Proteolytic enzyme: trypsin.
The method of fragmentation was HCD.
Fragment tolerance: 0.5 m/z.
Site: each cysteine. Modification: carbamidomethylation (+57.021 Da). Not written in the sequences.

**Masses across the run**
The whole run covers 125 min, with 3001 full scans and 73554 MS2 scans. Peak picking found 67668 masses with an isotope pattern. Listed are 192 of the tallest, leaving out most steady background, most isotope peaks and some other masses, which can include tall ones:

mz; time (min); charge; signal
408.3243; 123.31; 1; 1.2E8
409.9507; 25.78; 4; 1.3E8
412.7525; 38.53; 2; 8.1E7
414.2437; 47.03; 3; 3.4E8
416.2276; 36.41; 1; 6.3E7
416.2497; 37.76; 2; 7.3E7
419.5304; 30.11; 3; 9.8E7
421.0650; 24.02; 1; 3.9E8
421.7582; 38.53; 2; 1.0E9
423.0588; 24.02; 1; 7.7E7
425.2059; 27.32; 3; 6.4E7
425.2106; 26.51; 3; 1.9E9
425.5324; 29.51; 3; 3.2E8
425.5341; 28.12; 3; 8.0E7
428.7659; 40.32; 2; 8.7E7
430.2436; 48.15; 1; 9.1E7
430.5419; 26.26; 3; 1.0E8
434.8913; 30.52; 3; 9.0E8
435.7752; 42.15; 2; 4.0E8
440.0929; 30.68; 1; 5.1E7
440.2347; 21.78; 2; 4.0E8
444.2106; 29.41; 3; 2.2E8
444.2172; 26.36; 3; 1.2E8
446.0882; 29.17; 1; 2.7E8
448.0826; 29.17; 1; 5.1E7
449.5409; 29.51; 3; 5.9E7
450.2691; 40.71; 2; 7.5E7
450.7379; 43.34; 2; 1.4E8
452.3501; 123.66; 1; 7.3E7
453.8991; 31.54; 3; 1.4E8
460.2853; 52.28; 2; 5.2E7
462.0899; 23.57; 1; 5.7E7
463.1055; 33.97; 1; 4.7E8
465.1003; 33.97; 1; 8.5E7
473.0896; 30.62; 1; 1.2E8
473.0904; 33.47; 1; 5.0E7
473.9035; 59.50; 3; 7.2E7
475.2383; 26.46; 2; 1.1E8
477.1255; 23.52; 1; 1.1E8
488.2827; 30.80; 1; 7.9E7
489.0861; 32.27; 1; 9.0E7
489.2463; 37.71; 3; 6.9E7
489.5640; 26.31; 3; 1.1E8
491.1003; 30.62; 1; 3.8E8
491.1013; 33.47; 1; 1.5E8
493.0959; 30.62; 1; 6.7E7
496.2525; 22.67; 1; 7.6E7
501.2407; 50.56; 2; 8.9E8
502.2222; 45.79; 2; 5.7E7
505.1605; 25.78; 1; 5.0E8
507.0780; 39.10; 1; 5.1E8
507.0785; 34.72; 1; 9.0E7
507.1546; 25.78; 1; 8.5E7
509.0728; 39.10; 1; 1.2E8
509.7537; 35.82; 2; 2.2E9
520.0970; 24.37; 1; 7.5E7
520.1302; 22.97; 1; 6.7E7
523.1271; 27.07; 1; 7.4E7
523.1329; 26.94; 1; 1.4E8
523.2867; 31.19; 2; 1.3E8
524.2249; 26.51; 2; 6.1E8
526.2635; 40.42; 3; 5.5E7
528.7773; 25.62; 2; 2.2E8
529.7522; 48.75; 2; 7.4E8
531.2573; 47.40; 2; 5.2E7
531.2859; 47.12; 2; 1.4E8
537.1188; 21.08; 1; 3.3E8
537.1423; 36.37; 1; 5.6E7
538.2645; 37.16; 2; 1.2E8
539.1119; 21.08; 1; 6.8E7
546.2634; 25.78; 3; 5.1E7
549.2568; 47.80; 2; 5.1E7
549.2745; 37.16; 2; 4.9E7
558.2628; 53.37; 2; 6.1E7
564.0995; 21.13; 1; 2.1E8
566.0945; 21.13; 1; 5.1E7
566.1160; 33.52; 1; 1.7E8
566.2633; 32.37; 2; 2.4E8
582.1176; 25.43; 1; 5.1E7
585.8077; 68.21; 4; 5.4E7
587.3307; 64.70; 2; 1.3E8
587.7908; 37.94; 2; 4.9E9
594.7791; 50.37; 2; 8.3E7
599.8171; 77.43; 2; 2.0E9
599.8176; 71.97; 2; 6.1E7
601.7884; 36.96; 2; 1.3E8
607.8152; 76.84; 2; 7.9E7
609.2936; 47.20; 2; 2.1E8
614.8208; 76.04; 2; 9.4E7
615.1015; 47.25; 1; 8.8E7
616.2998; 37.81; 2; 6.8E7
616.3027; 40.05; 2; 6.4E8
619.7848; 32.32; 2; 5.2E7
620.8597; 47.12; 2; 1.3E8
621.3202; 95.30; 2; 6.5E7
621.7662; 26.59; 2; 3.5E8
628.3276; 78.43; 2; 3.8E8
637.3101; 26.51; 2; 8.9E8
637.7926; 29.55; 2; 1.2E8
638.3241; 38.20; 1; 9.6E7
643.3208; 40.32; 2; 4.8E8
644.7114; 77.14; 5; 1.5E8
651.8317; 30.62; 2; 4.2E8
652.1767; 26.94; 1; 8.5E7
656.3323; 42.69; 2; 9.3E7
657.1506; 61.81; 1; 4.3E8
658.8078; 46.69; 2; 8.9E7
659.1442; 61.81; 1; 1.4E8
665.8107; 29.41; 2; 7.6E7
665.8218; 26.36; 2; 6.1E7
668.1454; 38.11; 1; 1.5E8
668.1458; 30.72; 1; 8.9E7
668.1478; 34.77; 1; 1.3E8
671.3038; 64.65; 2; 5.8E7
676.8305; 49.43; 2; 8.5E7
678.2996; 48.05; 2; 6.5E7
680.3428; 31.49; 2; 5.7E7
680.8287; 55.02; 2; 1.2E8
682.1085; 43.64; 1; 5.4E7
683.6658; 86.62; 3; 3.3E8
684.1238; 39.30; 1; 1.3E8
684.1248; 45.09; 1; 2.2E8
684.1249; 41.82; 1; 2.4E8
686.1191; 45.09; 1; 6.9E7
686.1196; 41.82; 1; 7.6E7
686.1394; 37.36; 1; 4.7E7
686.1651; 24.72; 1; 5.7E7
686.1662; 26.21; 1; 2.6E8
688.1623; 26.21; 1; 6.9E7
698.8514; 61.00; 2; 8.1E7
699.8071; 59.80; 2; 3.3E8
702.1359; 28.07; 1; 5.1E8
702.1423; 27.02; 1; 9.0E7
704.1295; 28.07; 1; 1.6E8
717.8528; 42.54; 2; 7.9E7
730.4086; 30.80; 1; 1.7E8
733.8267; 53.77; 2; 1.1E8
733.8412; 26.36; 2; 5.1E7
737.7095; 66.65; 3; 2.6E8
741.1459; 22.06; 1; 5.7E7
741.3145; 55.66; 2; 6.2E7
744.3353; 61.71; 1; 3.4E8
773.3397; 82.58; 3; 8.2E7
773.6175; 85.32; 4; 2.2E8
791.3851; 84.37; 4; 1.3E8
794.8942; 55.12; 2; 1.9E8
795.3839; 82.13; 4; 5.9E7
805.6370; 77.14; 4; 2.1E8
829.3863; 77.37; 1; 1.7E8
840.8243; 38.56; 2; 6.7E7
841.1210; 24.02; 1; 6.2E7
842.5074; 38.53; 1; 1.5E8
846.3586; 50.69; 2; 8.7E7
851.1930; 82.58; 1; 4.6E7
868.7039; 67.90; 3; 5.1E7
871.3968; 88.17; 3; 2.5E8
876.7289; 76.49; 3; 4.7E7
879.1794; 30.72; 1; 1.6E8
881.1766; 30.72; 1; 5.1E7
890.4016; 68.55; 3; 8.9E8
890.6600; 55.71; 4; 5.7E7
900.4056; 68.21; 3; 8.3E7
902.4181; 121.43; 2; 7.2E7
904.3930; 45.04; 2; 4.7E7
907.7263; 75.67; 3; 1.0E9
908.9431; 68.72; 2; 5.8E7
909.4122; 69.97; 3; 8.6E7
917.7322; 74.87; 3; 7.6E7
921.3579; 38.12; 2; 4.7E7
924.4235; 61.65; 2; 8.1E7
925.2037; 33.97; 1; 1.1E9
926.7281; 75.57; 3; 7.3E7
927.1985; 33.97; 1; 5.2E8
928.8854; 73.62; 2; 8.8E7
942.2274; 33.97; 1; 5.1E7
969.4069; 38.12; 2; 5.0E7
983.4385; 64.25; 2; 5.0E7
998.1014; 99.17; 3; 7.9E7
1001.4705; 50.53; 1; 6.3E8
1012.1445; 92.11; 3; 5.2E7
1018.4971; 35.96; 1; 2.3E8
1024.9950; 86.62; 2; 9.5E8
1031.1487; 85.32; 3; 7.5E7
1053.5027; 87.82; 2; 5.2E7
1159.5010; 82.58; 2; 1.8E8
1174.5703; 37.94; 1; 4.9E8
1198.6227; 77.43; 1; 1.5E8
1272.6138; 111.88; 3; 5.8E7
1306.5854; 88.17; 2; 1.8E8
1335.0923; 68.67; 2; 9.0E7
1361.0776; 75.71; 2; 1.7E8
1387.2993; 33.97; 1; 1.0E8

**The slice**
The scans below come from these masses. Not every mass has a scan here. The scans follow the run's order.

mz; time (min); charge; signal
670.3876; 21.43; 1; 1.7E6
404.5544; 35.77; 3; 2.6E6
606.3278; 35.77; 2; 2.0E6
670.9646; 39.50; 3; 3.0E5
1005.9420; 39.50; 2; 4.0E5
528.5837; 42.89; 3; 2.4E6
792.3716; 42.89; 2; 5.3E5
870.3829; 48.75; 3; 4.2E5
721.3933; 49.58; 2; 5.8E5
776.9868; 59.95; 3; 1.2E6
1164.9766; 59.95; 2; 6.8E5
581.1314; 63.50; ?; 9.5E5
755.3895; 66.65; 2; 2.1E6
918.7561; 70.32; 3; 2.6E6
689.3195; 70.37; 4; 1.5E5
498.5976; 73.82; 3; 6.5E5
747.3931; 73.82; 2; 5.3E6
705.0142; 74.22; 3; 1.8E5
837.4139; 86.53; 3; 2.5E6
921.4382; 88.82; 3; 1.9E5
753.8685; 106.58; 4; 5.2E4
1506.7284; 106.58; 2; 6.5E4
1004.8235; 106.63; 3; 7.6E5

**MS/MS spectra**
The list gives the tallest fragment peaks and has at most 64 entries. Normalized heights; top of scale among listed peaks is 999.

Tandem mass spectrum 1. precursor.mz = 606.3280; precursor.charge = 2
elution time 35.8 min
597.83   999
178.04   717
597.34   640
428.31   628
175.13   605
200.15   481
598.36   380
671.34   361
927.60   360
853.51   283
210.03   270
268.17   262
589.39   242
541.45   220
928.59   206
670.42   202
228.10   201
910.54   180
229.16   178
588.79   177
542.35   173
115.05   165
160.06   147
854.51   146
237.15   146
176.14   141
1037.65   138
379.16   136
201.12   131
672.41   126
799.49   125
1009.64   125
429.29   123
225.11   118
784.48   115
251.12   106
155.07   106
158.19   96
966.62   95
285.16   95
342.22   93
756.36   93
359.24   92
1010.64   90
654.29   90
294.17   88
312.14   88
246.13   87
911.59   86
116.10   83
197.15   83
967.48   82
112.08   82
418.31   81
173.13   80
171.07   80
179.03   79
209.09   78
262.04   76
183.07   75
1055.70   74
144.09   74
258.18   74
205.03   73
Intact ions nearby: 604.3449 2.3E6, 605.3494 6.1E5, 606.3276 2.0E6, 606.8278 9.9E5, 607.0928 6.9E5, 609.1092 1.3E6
Ions assigned: 175.13: y1 | 428.31: y4 | 541.45: y5 | 670.42: y6 | 927.60: y9 | 285.16: b2 | 671.34: b6 | 784.48: b7 | 1037.65: b10 | 910.54: y9-NH3 | 268.17: b2-NH3 | 654.29: b6-NH3 | 853.51: a8 | 597.34: precursor-H2O 2+ | 429.29: y4 isotope | 672.41: b6 isotope | 911.59: y9-NH3 isotope | 928.59: y9 isotope
Candidate peptides:
1. QRDAAELPVGR [98%]

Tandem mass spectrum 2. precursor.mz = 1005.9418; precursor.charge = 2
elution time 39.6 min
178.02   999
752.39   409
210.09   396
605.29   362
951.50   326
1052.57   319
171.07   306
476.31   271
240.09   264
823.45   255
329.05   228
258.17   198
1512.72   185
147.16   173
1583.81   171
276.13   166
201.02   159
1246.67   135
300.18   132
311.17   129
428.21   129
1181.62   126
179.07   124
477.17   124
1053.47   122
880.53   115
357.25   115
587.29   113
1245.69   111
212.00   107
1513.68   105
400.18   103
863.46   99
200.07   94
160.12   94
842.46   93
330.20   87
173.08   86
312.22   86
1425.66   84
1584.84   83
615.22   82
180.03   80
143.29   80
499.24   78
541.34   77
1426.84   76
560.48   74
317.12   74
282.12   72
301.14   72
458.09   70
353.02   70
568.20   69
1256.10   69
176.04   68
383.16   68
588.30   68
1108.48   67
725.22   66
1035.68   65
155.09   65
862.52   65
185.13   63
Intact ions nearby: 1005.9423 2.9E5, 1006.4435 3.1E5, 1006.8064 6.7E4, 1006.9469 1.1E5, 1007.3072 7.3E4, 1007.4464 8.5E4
Ions assigned: 147.16: y1 | 276.13: y2 | 476.31: y4 | 605.29: y5 | 752.39: y6 | 880.53: y7 | 951.50: y8 | 1052.57: y9 | 1181.62: y10 | 1425.66: y12 | 1512.72: y13 | 1583.81: y14 | 171.07: b2 | 300.18: b3 | 428.21: b4 | 499.24: b5 | 258.17: y2-H2O | 587.29: y5-H2O | 862.52: y7-H2O | 863.46: y7-NH3 | 282.12: b3-H2O | 568.20: b6-H2O | 143.29: a2 | 400.18: a4 | 1053.47: y9 isotope | 1426.84: y12 isotope | 1513.68: y13 isotope | 1584.84: y14 isotope
Candidate peptides:
1. VAEQASDEETAQFEAEEK [99%]

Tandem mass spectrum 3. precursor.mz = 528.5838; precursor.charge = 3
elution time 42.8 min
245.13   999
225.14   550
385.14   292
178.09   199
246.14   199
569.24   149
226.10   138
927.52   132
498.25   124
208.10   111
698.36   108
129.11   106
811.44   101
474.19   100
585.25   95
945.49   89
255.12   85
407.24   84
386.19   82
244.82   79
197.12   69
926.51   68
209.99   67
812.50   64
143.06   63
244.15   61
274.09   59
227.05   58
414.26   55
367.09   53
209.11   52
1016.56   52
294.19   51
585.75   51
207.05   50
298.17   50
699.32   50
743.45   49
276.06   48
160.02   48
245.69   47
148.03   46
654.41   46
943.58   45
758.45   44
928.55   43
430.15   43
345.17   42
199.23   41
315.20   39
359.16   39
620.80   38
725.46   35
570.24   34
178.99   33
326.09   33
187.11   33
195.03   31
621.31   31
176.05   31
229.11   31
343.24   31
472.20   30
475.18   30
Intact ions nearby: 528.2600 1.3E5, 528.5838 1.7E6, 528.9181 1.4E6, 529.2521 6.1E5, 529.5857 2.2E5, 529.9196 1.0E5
Ions assigned: 148.03: y1 | 245.13: y2 | 225.14: b2 | 385.14: b3 | 498.25: b4 | 569.24: b5 | 698.36: b6 | 811.44: b7 | 926.51: b8 | 585.25: b10 2+ | 620.80: b11 2+ | 208.10: b2-NH3 | 197.12: a2 | 386.19: b3 isotope | 570.24: b5 isotope | 699.32: b6 isotope | 812.50: b7 isotope
Candidate peptides:
1. SHCIAEIDKDAVPE [99%]

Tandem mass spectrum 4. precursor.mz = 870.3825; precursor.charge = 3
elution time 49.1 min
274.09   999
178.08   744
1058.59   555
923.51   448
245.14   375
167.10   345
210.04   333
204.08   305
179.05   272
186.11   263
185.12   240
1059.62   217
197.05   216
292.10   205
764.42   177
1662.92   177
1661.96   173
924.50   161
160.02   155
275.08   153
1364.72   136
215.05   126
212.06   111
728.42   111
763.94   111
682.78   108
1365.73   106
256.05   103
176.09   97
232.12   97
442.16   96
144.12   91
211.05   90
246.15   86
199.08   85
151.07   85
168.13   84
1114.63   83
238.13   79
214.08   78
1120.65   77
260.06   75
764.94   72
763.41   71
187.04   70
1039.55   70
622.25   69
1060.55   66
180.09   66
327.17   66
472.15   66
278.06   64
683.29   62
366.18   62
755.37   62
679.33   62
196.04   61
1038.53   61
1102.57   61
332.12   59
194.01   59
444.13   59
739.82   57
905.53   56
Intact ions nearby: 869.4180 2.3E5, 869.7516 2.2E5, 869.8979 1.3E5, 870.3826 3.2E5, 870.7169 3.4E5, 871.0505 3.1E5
Ions assigned: no assignments
Candidate peptides: no peptide assigned

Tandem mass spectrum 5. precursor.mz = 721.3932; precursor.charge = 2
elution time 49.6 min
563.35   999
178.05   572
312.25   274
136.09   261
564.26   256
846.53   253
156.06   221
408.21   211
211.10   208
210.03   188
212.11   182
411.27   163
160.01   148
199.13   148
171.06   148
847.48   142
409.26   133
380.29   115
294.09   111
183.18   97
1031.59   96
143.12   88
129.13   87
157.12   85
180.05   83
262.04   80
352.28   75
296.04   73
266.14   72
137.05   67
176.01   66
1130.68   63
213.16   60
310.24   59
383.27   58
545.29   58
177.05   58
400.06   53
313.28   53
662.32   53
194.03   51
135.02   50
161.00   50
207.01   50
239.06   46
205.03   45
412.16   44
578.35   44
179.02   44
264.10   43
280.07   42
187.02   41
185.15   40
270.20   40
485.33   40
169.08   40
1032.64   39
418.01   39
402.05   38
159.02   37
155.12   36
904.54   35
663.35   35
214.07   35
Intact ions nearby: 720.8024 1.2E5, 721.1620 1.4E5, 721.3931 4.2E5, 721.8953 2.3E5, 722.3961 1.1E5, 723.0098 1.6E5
Ions assigned: 156.06: y1 | 352.28: y3 | 409.26: y4 | 563.35: y6 | 662.32: y7 | 846.53: y9 | 1031.59: y11 | 1130.68: y12 | 199.13: b2 | 312.25: b3 | 411.27: b4 | 545.29: y6-H2O | 294.09: b3-H2O | 578.35: b6-H2O | 171.06: a2 | 383.27: a4 | 412.16: b4 isotope | 564.26: y6 isotope | 847.48: y9 isotope | 1032.64: y11 isotope
Candidate peptides:
1. TPIVGQPSVPGGPVH [99%]

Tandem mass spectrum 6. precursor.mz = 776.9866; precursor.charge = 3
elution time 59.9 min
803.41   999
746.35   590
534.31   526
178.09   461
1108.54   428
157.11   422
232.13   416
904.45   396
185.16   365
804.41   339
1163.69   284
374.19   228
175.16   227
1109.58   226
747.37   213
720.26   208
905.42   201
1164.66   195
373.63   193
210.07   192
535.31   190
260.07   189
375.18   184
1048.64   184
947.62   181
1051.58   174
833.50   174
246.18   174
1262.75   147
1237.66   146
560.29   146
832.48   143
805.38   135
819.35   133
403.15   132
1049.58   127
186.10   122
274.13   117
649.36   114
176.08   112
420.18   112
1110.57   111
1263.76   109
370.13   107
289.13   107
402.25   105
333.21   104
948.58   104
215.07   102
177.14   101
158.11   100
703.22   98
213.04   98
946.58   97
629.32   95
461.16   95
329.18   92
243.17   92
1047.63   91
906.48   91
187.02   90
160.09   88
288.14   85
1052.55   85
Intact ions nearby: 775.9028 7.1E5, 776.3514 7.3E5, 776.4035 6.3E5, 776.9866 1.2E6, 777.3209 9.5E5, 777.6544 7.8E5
Ions assigned: 175.16: y1 | 374.19: y3 | 534.31: y4 | 649.36: y5 | 746.35: y6 | 803.41: y7 | 402.25: y7 2+ | 904.45: y8 | 1051.58: y9 | 1108.54: y10 | 1237.66: y11 | 260.07: b2 | 560.29: b5 | 720.26: b6 | 819.35: b7 | 157.11: y1-H2O | 703.22: b6-NH3 | 232.13: a2 | 535.31: y4 isotope | 747.37: y6 isotope | 804.41: y7 isotope | 905.42: y8 isotope | 1052.55: y9 isotope | 1109.58: y10 isotope
Candidate peptides:
1. CVDGQCVCLEGFTGPDCAQR [99%]

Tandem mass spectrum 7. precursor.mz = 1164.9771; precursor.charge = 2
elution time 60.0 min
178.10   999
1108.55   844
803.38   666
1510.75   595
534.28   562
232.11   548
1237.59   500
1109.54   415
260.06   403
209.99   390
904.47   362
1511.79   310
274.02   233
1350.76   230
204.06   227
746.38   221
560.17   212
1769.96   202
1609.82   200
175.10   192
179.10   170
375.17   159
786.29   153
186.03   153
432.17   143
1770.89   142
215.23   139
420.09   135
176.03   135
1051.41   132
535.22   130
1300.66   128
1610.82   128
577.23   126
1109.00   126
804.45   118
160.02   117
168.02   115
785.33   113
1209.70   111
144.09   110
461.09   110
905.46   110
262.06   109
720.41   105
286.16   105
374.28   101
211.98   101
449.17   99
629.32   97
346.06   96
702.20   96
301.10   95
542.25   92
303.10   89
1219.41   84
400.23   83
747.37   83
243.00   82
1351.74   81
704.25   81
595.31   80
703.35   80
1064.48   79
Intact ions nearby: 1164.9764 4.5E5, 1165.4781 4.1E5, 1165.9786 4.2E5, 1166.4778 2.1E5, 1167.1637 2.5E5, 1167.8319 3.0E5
The same neutral mass as scan 6, in a different charge state and at about the same time. Recurring here: scan 6's y3, y4, y6, y7, y8, y9, y10 and y11.
Ions assigned: 175.10: y1 | 303.10: y2 | 374.28: y3 | 534.28: y4 | 746.38: y6 | 803.38: y7 | 904.47: y8 | 1051.41: y9 | 1108.55: y10 | 1237.59: y11 | 1350.76: y12 | 1510.75: y13 | 1609.82: y14 | 260.06: b2 | 375.17: b3 | 432.17: b4 | 560.17: b5 | 720.41: b6 | 286.16: y2-NH3 | 785.33: y7-H2O | 786.29: y7-NH3 | 542.25: b5-H2O | 702.20: b6-H2O | 232.11: a2 | 1064.48: a9 | 535.22: y4 isotope | 747.37: y6 isotope | 804.45: y7 isotope | 905.46: y8 isotope | 1351.74: y12 isotope | 1511.79: y13 isotope | 1610.82: y14 isotope
Candidate peptides:
1. CVDGQCVCLEGFTGPDCAQR [99%]

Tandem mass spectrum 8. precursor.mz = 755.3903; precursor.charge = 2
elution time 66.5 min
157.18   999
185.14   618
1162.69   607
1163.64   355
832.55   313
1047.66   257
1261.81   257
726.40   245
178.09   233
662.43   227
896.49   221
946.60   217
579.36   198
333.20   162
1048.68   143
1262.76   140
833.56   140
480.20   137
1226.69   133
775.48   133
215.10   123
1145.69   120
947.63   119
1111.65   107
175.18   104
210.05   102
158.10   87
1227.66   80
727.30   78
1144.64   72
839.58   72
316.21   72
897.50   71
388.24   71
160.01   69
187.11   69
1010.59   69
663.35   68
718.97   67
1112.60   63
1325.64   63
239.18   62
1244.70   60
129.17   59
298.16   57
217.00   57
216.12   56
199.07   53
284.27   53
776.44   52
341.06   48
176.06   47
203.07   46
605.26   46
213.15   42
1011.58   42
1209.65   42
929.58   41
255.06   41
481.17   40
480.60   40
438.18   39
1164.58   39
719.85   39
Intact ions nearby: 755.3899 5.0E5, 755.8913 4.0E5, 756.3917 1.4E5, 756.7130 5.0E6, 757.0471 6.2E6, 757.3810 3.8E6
Ions assigned: 175.18: y1 | 333.20: y3 | 480.20: y4 | 579.36: y5 | 726.40: y6 | 839.58: y7 | 896.49: y8 | 1010.59: y9 | 1111.65: y10 | 1226.69: y11 | 1325.64: y12 | 185.14: b2 | 284.27: b3 | 316.21: y3-NH3 | 1209.65: y11-NH3 | 157.18: a2 | 727.30: y6 isotope | 897.50: y8 isotope | 1011.58: y9 isotope | 1112.60: y10 isotope | 1227.66: y11 isotope
Candidate peptides:
1. AIVDTNGIM[Oxidation]VFGTR [99%]

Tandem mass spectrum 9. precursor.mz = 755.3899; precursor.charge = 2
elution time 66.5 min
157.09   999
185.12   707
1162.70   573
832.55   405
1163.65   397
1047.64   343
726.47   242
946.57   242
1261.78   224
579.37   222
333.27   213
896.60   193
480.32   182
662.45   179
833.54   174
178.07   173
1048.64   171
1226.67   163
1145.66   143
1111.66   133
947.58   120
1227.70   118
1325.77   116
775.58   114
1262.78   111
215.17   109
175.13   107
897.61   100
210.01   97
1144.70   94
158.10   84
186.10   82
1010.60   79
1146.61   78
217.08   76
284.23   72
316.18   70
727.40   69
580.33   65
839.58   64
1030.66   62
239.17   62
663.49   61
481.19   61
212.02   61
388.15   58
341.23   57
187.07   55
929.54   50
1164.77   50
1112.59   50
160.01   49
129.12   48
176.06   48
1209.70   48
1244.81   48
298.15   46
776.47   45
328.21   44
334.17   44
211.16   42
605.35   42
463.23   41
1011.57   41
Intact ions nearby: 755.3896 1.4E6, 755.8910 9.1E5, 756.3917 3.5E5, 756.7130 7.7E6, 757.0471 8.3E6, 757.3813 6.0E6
The same precursor as scan 8 and at about the same time. Shared peaks include scan 8's y5, y6, y7, y8, y9, y10, y11 and y12.
Ions assigned: 175.13: y1 | 333.27: y3 | 480.32: y4 | 579.37: y5 | 726.47: y6 | 839.58: y7 | 896.60: y8 | 1010.60: y9 | 1111.66: y10 | 1226.67: y11 | 1325.77: y12 | 185.12: b2 | 284.23: b3 | 1030.66: b10 | 316.18: y3-NH3 | 463.23: y4-NH3 | 1209.70: y11-NH3 | 157.09: a2 or y1-H2O | 481.19: y4 isotope | 580.33: y5 isotope | 727.40: y6 isotope | 897.61: y8 isotope | 1011.57: y9 isotope | 1112.59: y10 isotope | 1227.70: y11 isotope
Candidate peptides:
1. AIVDTNGIM[Oxidation]VFGTR [99%]

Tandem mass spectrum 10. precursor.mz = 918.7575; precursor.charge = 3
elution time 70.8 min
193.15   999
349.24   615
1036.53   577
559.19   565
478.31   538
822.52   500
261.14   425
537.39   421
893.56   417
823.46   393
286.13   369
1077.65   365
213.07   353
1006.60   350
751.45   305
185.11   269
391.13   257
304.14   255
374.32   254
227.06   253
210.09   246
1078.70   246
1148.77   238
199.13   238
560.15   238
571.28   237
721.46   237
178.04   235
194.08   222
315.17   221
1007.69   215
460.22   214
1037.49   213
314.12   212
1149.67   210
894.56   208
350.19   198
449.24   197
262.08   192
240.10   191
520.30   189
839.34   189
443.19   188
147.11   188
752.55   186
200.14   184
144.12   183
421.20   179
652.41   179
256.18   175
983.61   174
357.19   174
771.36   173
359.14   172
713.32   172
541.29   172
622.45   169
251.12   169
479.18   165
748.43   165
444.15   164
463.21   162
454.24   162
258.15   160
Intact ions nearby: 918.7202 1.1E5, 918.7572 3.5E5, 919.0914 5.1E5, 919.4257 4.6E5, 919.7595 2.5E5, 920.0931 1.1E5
Ions assigned: 147.11: y1 | 261.14: y2 | 374.32: y3 | 537.39: y4 | 652.41: y5 | 751.45: y6 | 822.52: y7 | 893.56: y8 | 1006.60: y9 | 1077.65: y10 | 1148.77: y11 | 349.24: b3 | 478.31: b4 | 1036.53: b9 | 839.34: b15 2+ | 520.30: y4-NH3 | 460.22: b4-H2O | 193.15: a2 | 350.19: b3 isotope | 479.18: b4 isotope | 752.55: y6 isotope | 894.56: y8 isotope | 1007.69: y9 isotope | 1037.49: b9 isotope | 1078.70: y10 isotope | 1149.67: y11 isotope
Candidate peptides:
1. GYKEPACDDPDTEQAALAAVDYINK [99%]

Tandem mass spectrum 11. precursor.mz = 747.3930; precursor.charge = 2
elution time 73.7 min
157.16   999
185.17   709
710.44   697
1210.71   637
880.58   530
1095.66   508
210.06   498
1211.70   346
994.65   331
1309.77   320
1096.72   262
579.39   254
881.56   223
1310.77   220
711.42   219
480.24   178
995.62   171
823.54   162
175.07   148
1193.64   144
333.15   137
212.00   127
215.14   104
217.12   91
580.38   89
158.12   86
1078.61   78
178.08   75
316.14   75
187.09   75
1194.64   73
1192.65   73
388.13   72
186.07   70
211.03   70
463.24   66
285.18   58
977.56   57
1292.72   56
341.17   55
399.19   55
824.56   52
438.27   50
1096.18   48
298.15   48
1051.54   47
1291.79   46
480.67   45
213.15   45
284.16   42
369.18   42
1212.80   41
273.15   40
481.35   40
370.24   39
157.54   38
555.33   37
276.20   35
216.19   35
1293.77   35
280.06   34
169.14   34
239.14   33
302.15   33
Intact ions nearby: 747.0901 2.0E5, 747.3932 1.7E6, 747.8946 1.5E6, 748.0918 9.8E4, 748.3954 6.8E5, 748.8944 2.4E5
Against scan 9, the neutral mass is about 15.99 Da lighter. Shared peaks include scan 9's b2, b3, y1, y3, y4 and y5. Moved by the same mass: that scan's y6 to 710.44, y7 to 823.54, y8 to 880.58, y9 to 994.65, y10 to 1095.66.
Ions assigned: 175.07: y1 | 276.20: y2 | 333.15: y3 | 480.24: y4 | 579.39: y5 | 710.44: y6 | 823.54: y7 | 880.58: y8 | 994.65: y9 | 1095.66: y10 | 1210.71: y11 | 1309.77: y12 | 185.17: b2 | 284.16: b3 | 399.19: b4 | 316.14: y3-NH3 | 463.24: y4-NH3 | 977.56: y9-NH3 | 1078.61: y10-NH3 | 1192.65: y11-H2O | 1193.64: y11-NH3 | 1292.72: y12-NH3 | 157.16: a2 or y1-H2O | 580.38: y5 isotope | 711.42: y6 isotope | 824.56: y7 isotope | 881.56: y8 isotope | 995.62: y9 isotope | 1194.64: y11-NH3 isotope | 1211.70: y11 isotope | 1293.77: y12-NH3 isotope | 1310.77: y12 isotope
Candidate peptides:
1. AIVDTNGIMVFGTR [99%]

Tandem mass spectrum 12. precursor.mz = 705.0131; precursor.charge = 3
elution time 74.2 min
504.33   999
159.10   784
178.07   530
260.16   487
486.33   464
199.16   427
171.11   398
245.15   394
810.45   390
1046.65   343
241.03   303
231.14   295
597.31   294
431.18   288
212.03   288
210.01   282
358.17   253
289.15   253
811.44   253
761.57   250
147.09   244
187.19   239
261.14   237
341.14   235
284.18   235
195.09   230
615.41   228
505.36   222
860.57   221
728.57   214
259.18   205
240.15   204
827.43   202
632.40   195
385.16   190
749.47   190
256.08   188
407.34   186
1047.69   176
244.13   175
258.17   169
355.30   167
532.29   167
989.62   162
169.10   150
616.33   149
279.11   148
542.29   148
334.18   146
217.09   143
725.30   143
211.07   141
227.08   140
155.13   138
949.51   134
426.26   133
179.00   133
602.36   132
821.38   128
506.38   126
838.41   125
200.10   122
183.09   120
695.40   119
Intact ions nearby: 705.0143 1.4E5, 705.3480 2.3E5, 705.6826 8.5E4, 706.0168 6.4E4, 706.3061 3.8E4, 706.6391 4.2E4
Ions assigned: 147.09: y1 | 260.16: y2 | 407.34: y3 | 504.33: y4 | 632.40: y5 | 761.57: y6 | 860.57: y7 | 989.62: y8 | 1046.65: y9 | 199.16: b2 | 385.16: b3 | 532.29: b4 | 695.40: b5 | 810.45: b6 | 486.33: y4-H2O | 615.41: y5-NH3 | 171.11: a2 | 159.10: imm(W) | 505.36: y4 isotope | 811.44: b6 isotope | 1047.69: y9 isotope
Candidate peptides:
1. TPWFYDQEGEVEKPFLK [99%]

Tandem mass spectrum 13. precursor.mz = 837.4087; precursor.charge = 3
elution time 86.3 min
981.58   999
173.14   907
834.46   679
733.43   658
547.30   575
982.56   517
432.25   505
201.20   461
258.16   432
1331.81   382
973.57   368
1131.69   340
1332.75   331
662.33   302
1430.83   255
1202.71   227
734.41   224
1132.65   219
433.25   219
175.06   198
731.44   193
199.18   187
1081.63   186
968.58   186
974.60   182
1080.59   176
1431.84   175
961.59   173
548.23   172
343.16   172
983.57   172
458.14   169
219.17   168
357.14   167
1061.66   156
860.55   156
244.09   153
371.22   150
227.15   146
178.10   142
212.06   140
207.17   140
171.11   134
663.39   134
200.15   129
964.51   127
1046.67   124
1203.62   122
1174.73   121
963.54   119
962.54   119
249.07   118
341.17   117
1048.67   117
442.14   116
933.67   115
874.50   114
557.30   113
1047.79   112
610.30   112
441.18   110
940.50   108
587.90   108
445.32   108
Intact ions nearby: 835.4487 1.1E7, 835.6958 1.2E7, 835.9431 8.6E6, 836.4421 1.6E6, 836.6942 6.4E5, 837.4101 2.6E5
Ions assigned: 175.06: y1 | 432.25: y4 | 547.30: y5 | 662.33: y6 | 733.43: y7 | 834.46: y8 | 981.58: y9 | 1080.59: y10 | 201.20: b2 | 258.16: b3 | 371.22: b4 | 458.14: b5 | 968.58: b9 | 1131.69: b10 | 1202.71: b11 | 1331.81: b12 | 1430.83: b13 | 963.54: y9-H2O | 964.51: y9-NH3 | 973.57: b18-H2O 2+ | 173.14: a2 | 548.23: y5 isotope | 663.39: y6 isotope | 734.41: y7 isotope | 1132.65: b10 isotope | 1203.62: b11 isotope | 1332.75: b12 isotope | 1431.84: b13 isotope
Candidate peptides:
1. SLGISPFHEYAEVVFTAN[Deamidated]DSGLR [95%]

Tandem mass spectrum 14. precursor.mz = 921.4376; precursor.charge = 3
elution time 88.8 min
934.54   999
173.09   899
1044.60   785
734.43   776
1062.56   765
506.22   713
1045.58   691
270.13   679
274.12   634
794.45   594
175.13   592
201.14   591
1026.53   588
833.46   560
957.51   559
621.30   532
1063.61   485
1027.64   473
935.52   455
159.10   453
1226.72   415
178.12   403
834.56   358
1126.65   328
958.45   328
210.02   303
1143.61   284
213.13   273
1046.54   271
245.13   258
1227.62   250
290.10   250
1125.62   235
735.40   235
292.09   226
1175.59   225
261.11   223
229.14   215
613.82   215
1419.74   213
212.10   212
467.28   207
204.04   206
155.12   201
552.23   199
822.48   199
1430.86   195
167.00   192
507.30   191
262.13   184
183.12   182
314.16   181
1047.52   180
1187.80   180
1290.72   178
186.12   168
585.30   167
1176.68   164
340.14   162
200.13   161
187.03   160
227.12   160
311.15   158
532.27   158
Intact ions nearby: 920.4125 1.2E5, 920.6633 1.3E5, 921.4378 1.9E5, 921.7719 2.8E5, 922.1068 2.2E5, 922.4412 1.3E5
Ions assigned: 175.13: y1 | 290.10: y2 | 506.22: y4 | 621.30: y5 | 311.15: y5 2+ | 734.43: y6 | 833.46: y7 | 934.54: y8 | 1062.56: y9 | 1175.59: y10 | 1290.72: y11 | 1419.74: y12 | 552.23: b5 | 957.51: b8 | 1044.60: b9 | 1143.61: b10 | 340.14: b3-H2O | 1026.53: b9-H2O | 467.28: a4 | 794.45: b7 or b14 2+ | 1125.62: b10-H2O or y20-H2O 2+ | 507.30: y4 isotope | 735.40: y6 isotope | 834.56: y7 isotope | 935.52: y8 isotope | 958.45: b8 isotope | 1027.64: b9-H2O isotope | 1063.61: y9 isotope | 1176.68: y10 isotope
Candidate peptides:
1. LEDHGLEYSVTVEDLQTVLDSEDR [99%]

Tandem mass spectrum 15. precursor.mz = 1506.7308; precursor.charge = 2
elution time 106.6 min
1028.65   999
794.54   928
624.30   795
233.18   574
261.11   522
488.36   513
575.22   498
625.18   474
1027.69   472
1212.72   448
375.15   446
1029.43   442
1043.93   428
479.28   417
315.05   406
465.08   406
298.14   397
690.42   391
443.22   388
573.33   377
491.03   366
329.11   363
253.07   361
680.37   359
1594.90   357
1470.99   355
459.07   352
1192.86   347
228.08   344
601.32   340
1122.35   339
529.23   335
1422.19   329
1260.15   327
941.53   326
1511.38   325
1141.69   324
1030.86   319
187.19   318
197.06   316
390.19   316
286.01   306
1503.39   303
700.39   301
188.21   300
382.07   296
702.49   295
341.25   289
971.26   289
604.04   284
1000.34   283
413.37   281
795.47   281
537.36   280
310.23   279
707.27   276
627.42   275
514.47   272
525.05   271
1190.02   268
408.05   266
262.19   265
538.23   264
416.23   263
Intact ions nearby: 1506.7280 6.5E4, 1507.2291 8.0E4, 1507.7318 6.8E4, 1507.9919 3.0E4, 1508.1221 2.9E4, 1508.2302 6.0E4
Ions assigned: 261.11: y2 | 408.05: y3 | 537.36: y4 | 624.30: y5 | 794.54: y7 | 941.53: y8 | 1028.65: y9 | 1141.69: y10 | 1212.72: y11 | 341.25: b4 | 601.32: b6 | 702.49: a7 | 795.47: y7 isotope
Candidate peptides:
1. LLGGLM[Oxidation]EADVNEEGVQEALSFAVSEFNK [90%]

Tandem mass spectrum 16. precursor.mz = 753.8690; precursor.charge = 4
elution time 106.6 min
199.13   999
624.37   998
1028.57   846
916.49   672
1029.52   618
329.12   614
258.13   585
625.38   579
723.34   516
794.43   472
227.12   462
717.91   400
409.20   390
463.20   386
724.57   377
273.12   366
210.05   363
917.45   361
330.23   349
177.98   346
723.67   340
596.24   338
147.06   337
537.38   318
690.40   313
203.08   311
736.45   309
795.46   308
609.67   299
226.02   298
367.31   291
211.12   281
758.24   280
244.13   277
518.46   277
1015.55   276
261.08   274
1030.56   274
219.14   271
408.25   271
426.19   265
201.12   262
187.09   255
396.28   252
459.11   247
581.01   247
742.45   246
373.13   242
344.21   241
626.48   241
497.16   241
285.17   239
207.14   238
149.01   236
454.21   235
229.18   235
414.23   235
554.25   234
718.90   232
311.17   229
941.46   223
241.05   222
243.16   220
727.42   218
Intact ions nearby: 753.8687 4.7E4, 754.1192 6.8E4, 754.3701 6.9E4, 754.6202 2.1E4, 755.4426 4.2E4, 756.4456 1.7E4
The same neutral mass as scan 15, in a different charge state and at about the same time. Recurring here: that scan's y2, y3, y4, y5, y7, y8 and y9.
Ions assigned: 147.06: y1 | 261.08: y2 | 408.25: y3 | 537.38: y4 | 624.37: y5 | 723.34: y6 | 794.43: y7 | 941.46: y8 | 1028.57: y9 | 227.12: b2 | 454.21: b5 | 916.49: b9 | 1015.55: b10 | 243.16: y2-H2O | 244.13: y2-NH3 | 199.13: a2 | 795.46: y7 isotope | 917.45: b9 isotope | 1029.52: y9 isotope
Candidate peptides:
1. LLGGLM[Oxidation]EADVNEEGVQEALSFAVSEFNK [90%]

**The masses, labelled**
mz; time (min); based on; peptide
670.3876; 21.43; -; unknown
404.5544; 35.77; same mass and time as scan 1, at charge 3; QRDAAELPVGR
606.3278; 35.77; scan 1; QRDAAELPVGR
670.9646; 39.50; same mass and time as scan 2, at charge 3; VAEQASDEETAQFEAEEK
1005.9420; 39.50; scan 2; VAEQASDEETAQFEAEEK
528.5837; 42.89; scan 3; SHCIAEIDKDAVPE
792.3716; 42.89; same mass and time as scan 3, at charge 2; SHCIAEIDKDAVPE
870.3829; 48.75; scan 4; unknown
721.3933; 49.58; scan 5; TPIVGQPSVPGGPVH
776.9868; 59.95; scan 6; CVDGQCVCLEGFTGPDCAQR
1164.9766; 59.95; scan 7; CVDGQCVCLEGFTGPDCAQR
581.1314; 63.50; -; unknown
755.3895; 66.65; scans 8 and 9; AIVDTNGIM[Oxidation]VFGTR
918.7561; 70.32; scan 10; GYKEPACDDPDTEQAALAAVDYINK
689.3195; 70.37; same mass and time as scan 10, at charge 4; GYKEPACDDPDTEQAALAAVDYINK
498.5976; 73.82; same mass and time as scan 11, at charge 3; AIVDTNGIMVFGTR
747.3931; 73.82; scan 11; AIVDTNGIMVFGTR
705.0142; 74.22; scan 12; TPWFYDQEGEVEKPFLK
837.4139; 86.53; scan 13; SLGISPFHEYAEVVFTAN[Deamidated]DSGLR
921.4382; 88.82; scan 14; LEDHGLEYSVTVEDLQTVLDSEDR
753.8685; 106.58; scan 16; LLGGLM[Oxidation]EADVNEEGVQEALSFAVSEFNK
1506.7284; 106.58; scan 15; LLGGLM[Oxidation]EADVNEEGVQEALSFAVSEFNK
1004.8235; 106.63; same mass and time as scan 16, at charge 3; LLGGLM[Oxidation]EADVNEEGVQEALSFAVSEFNK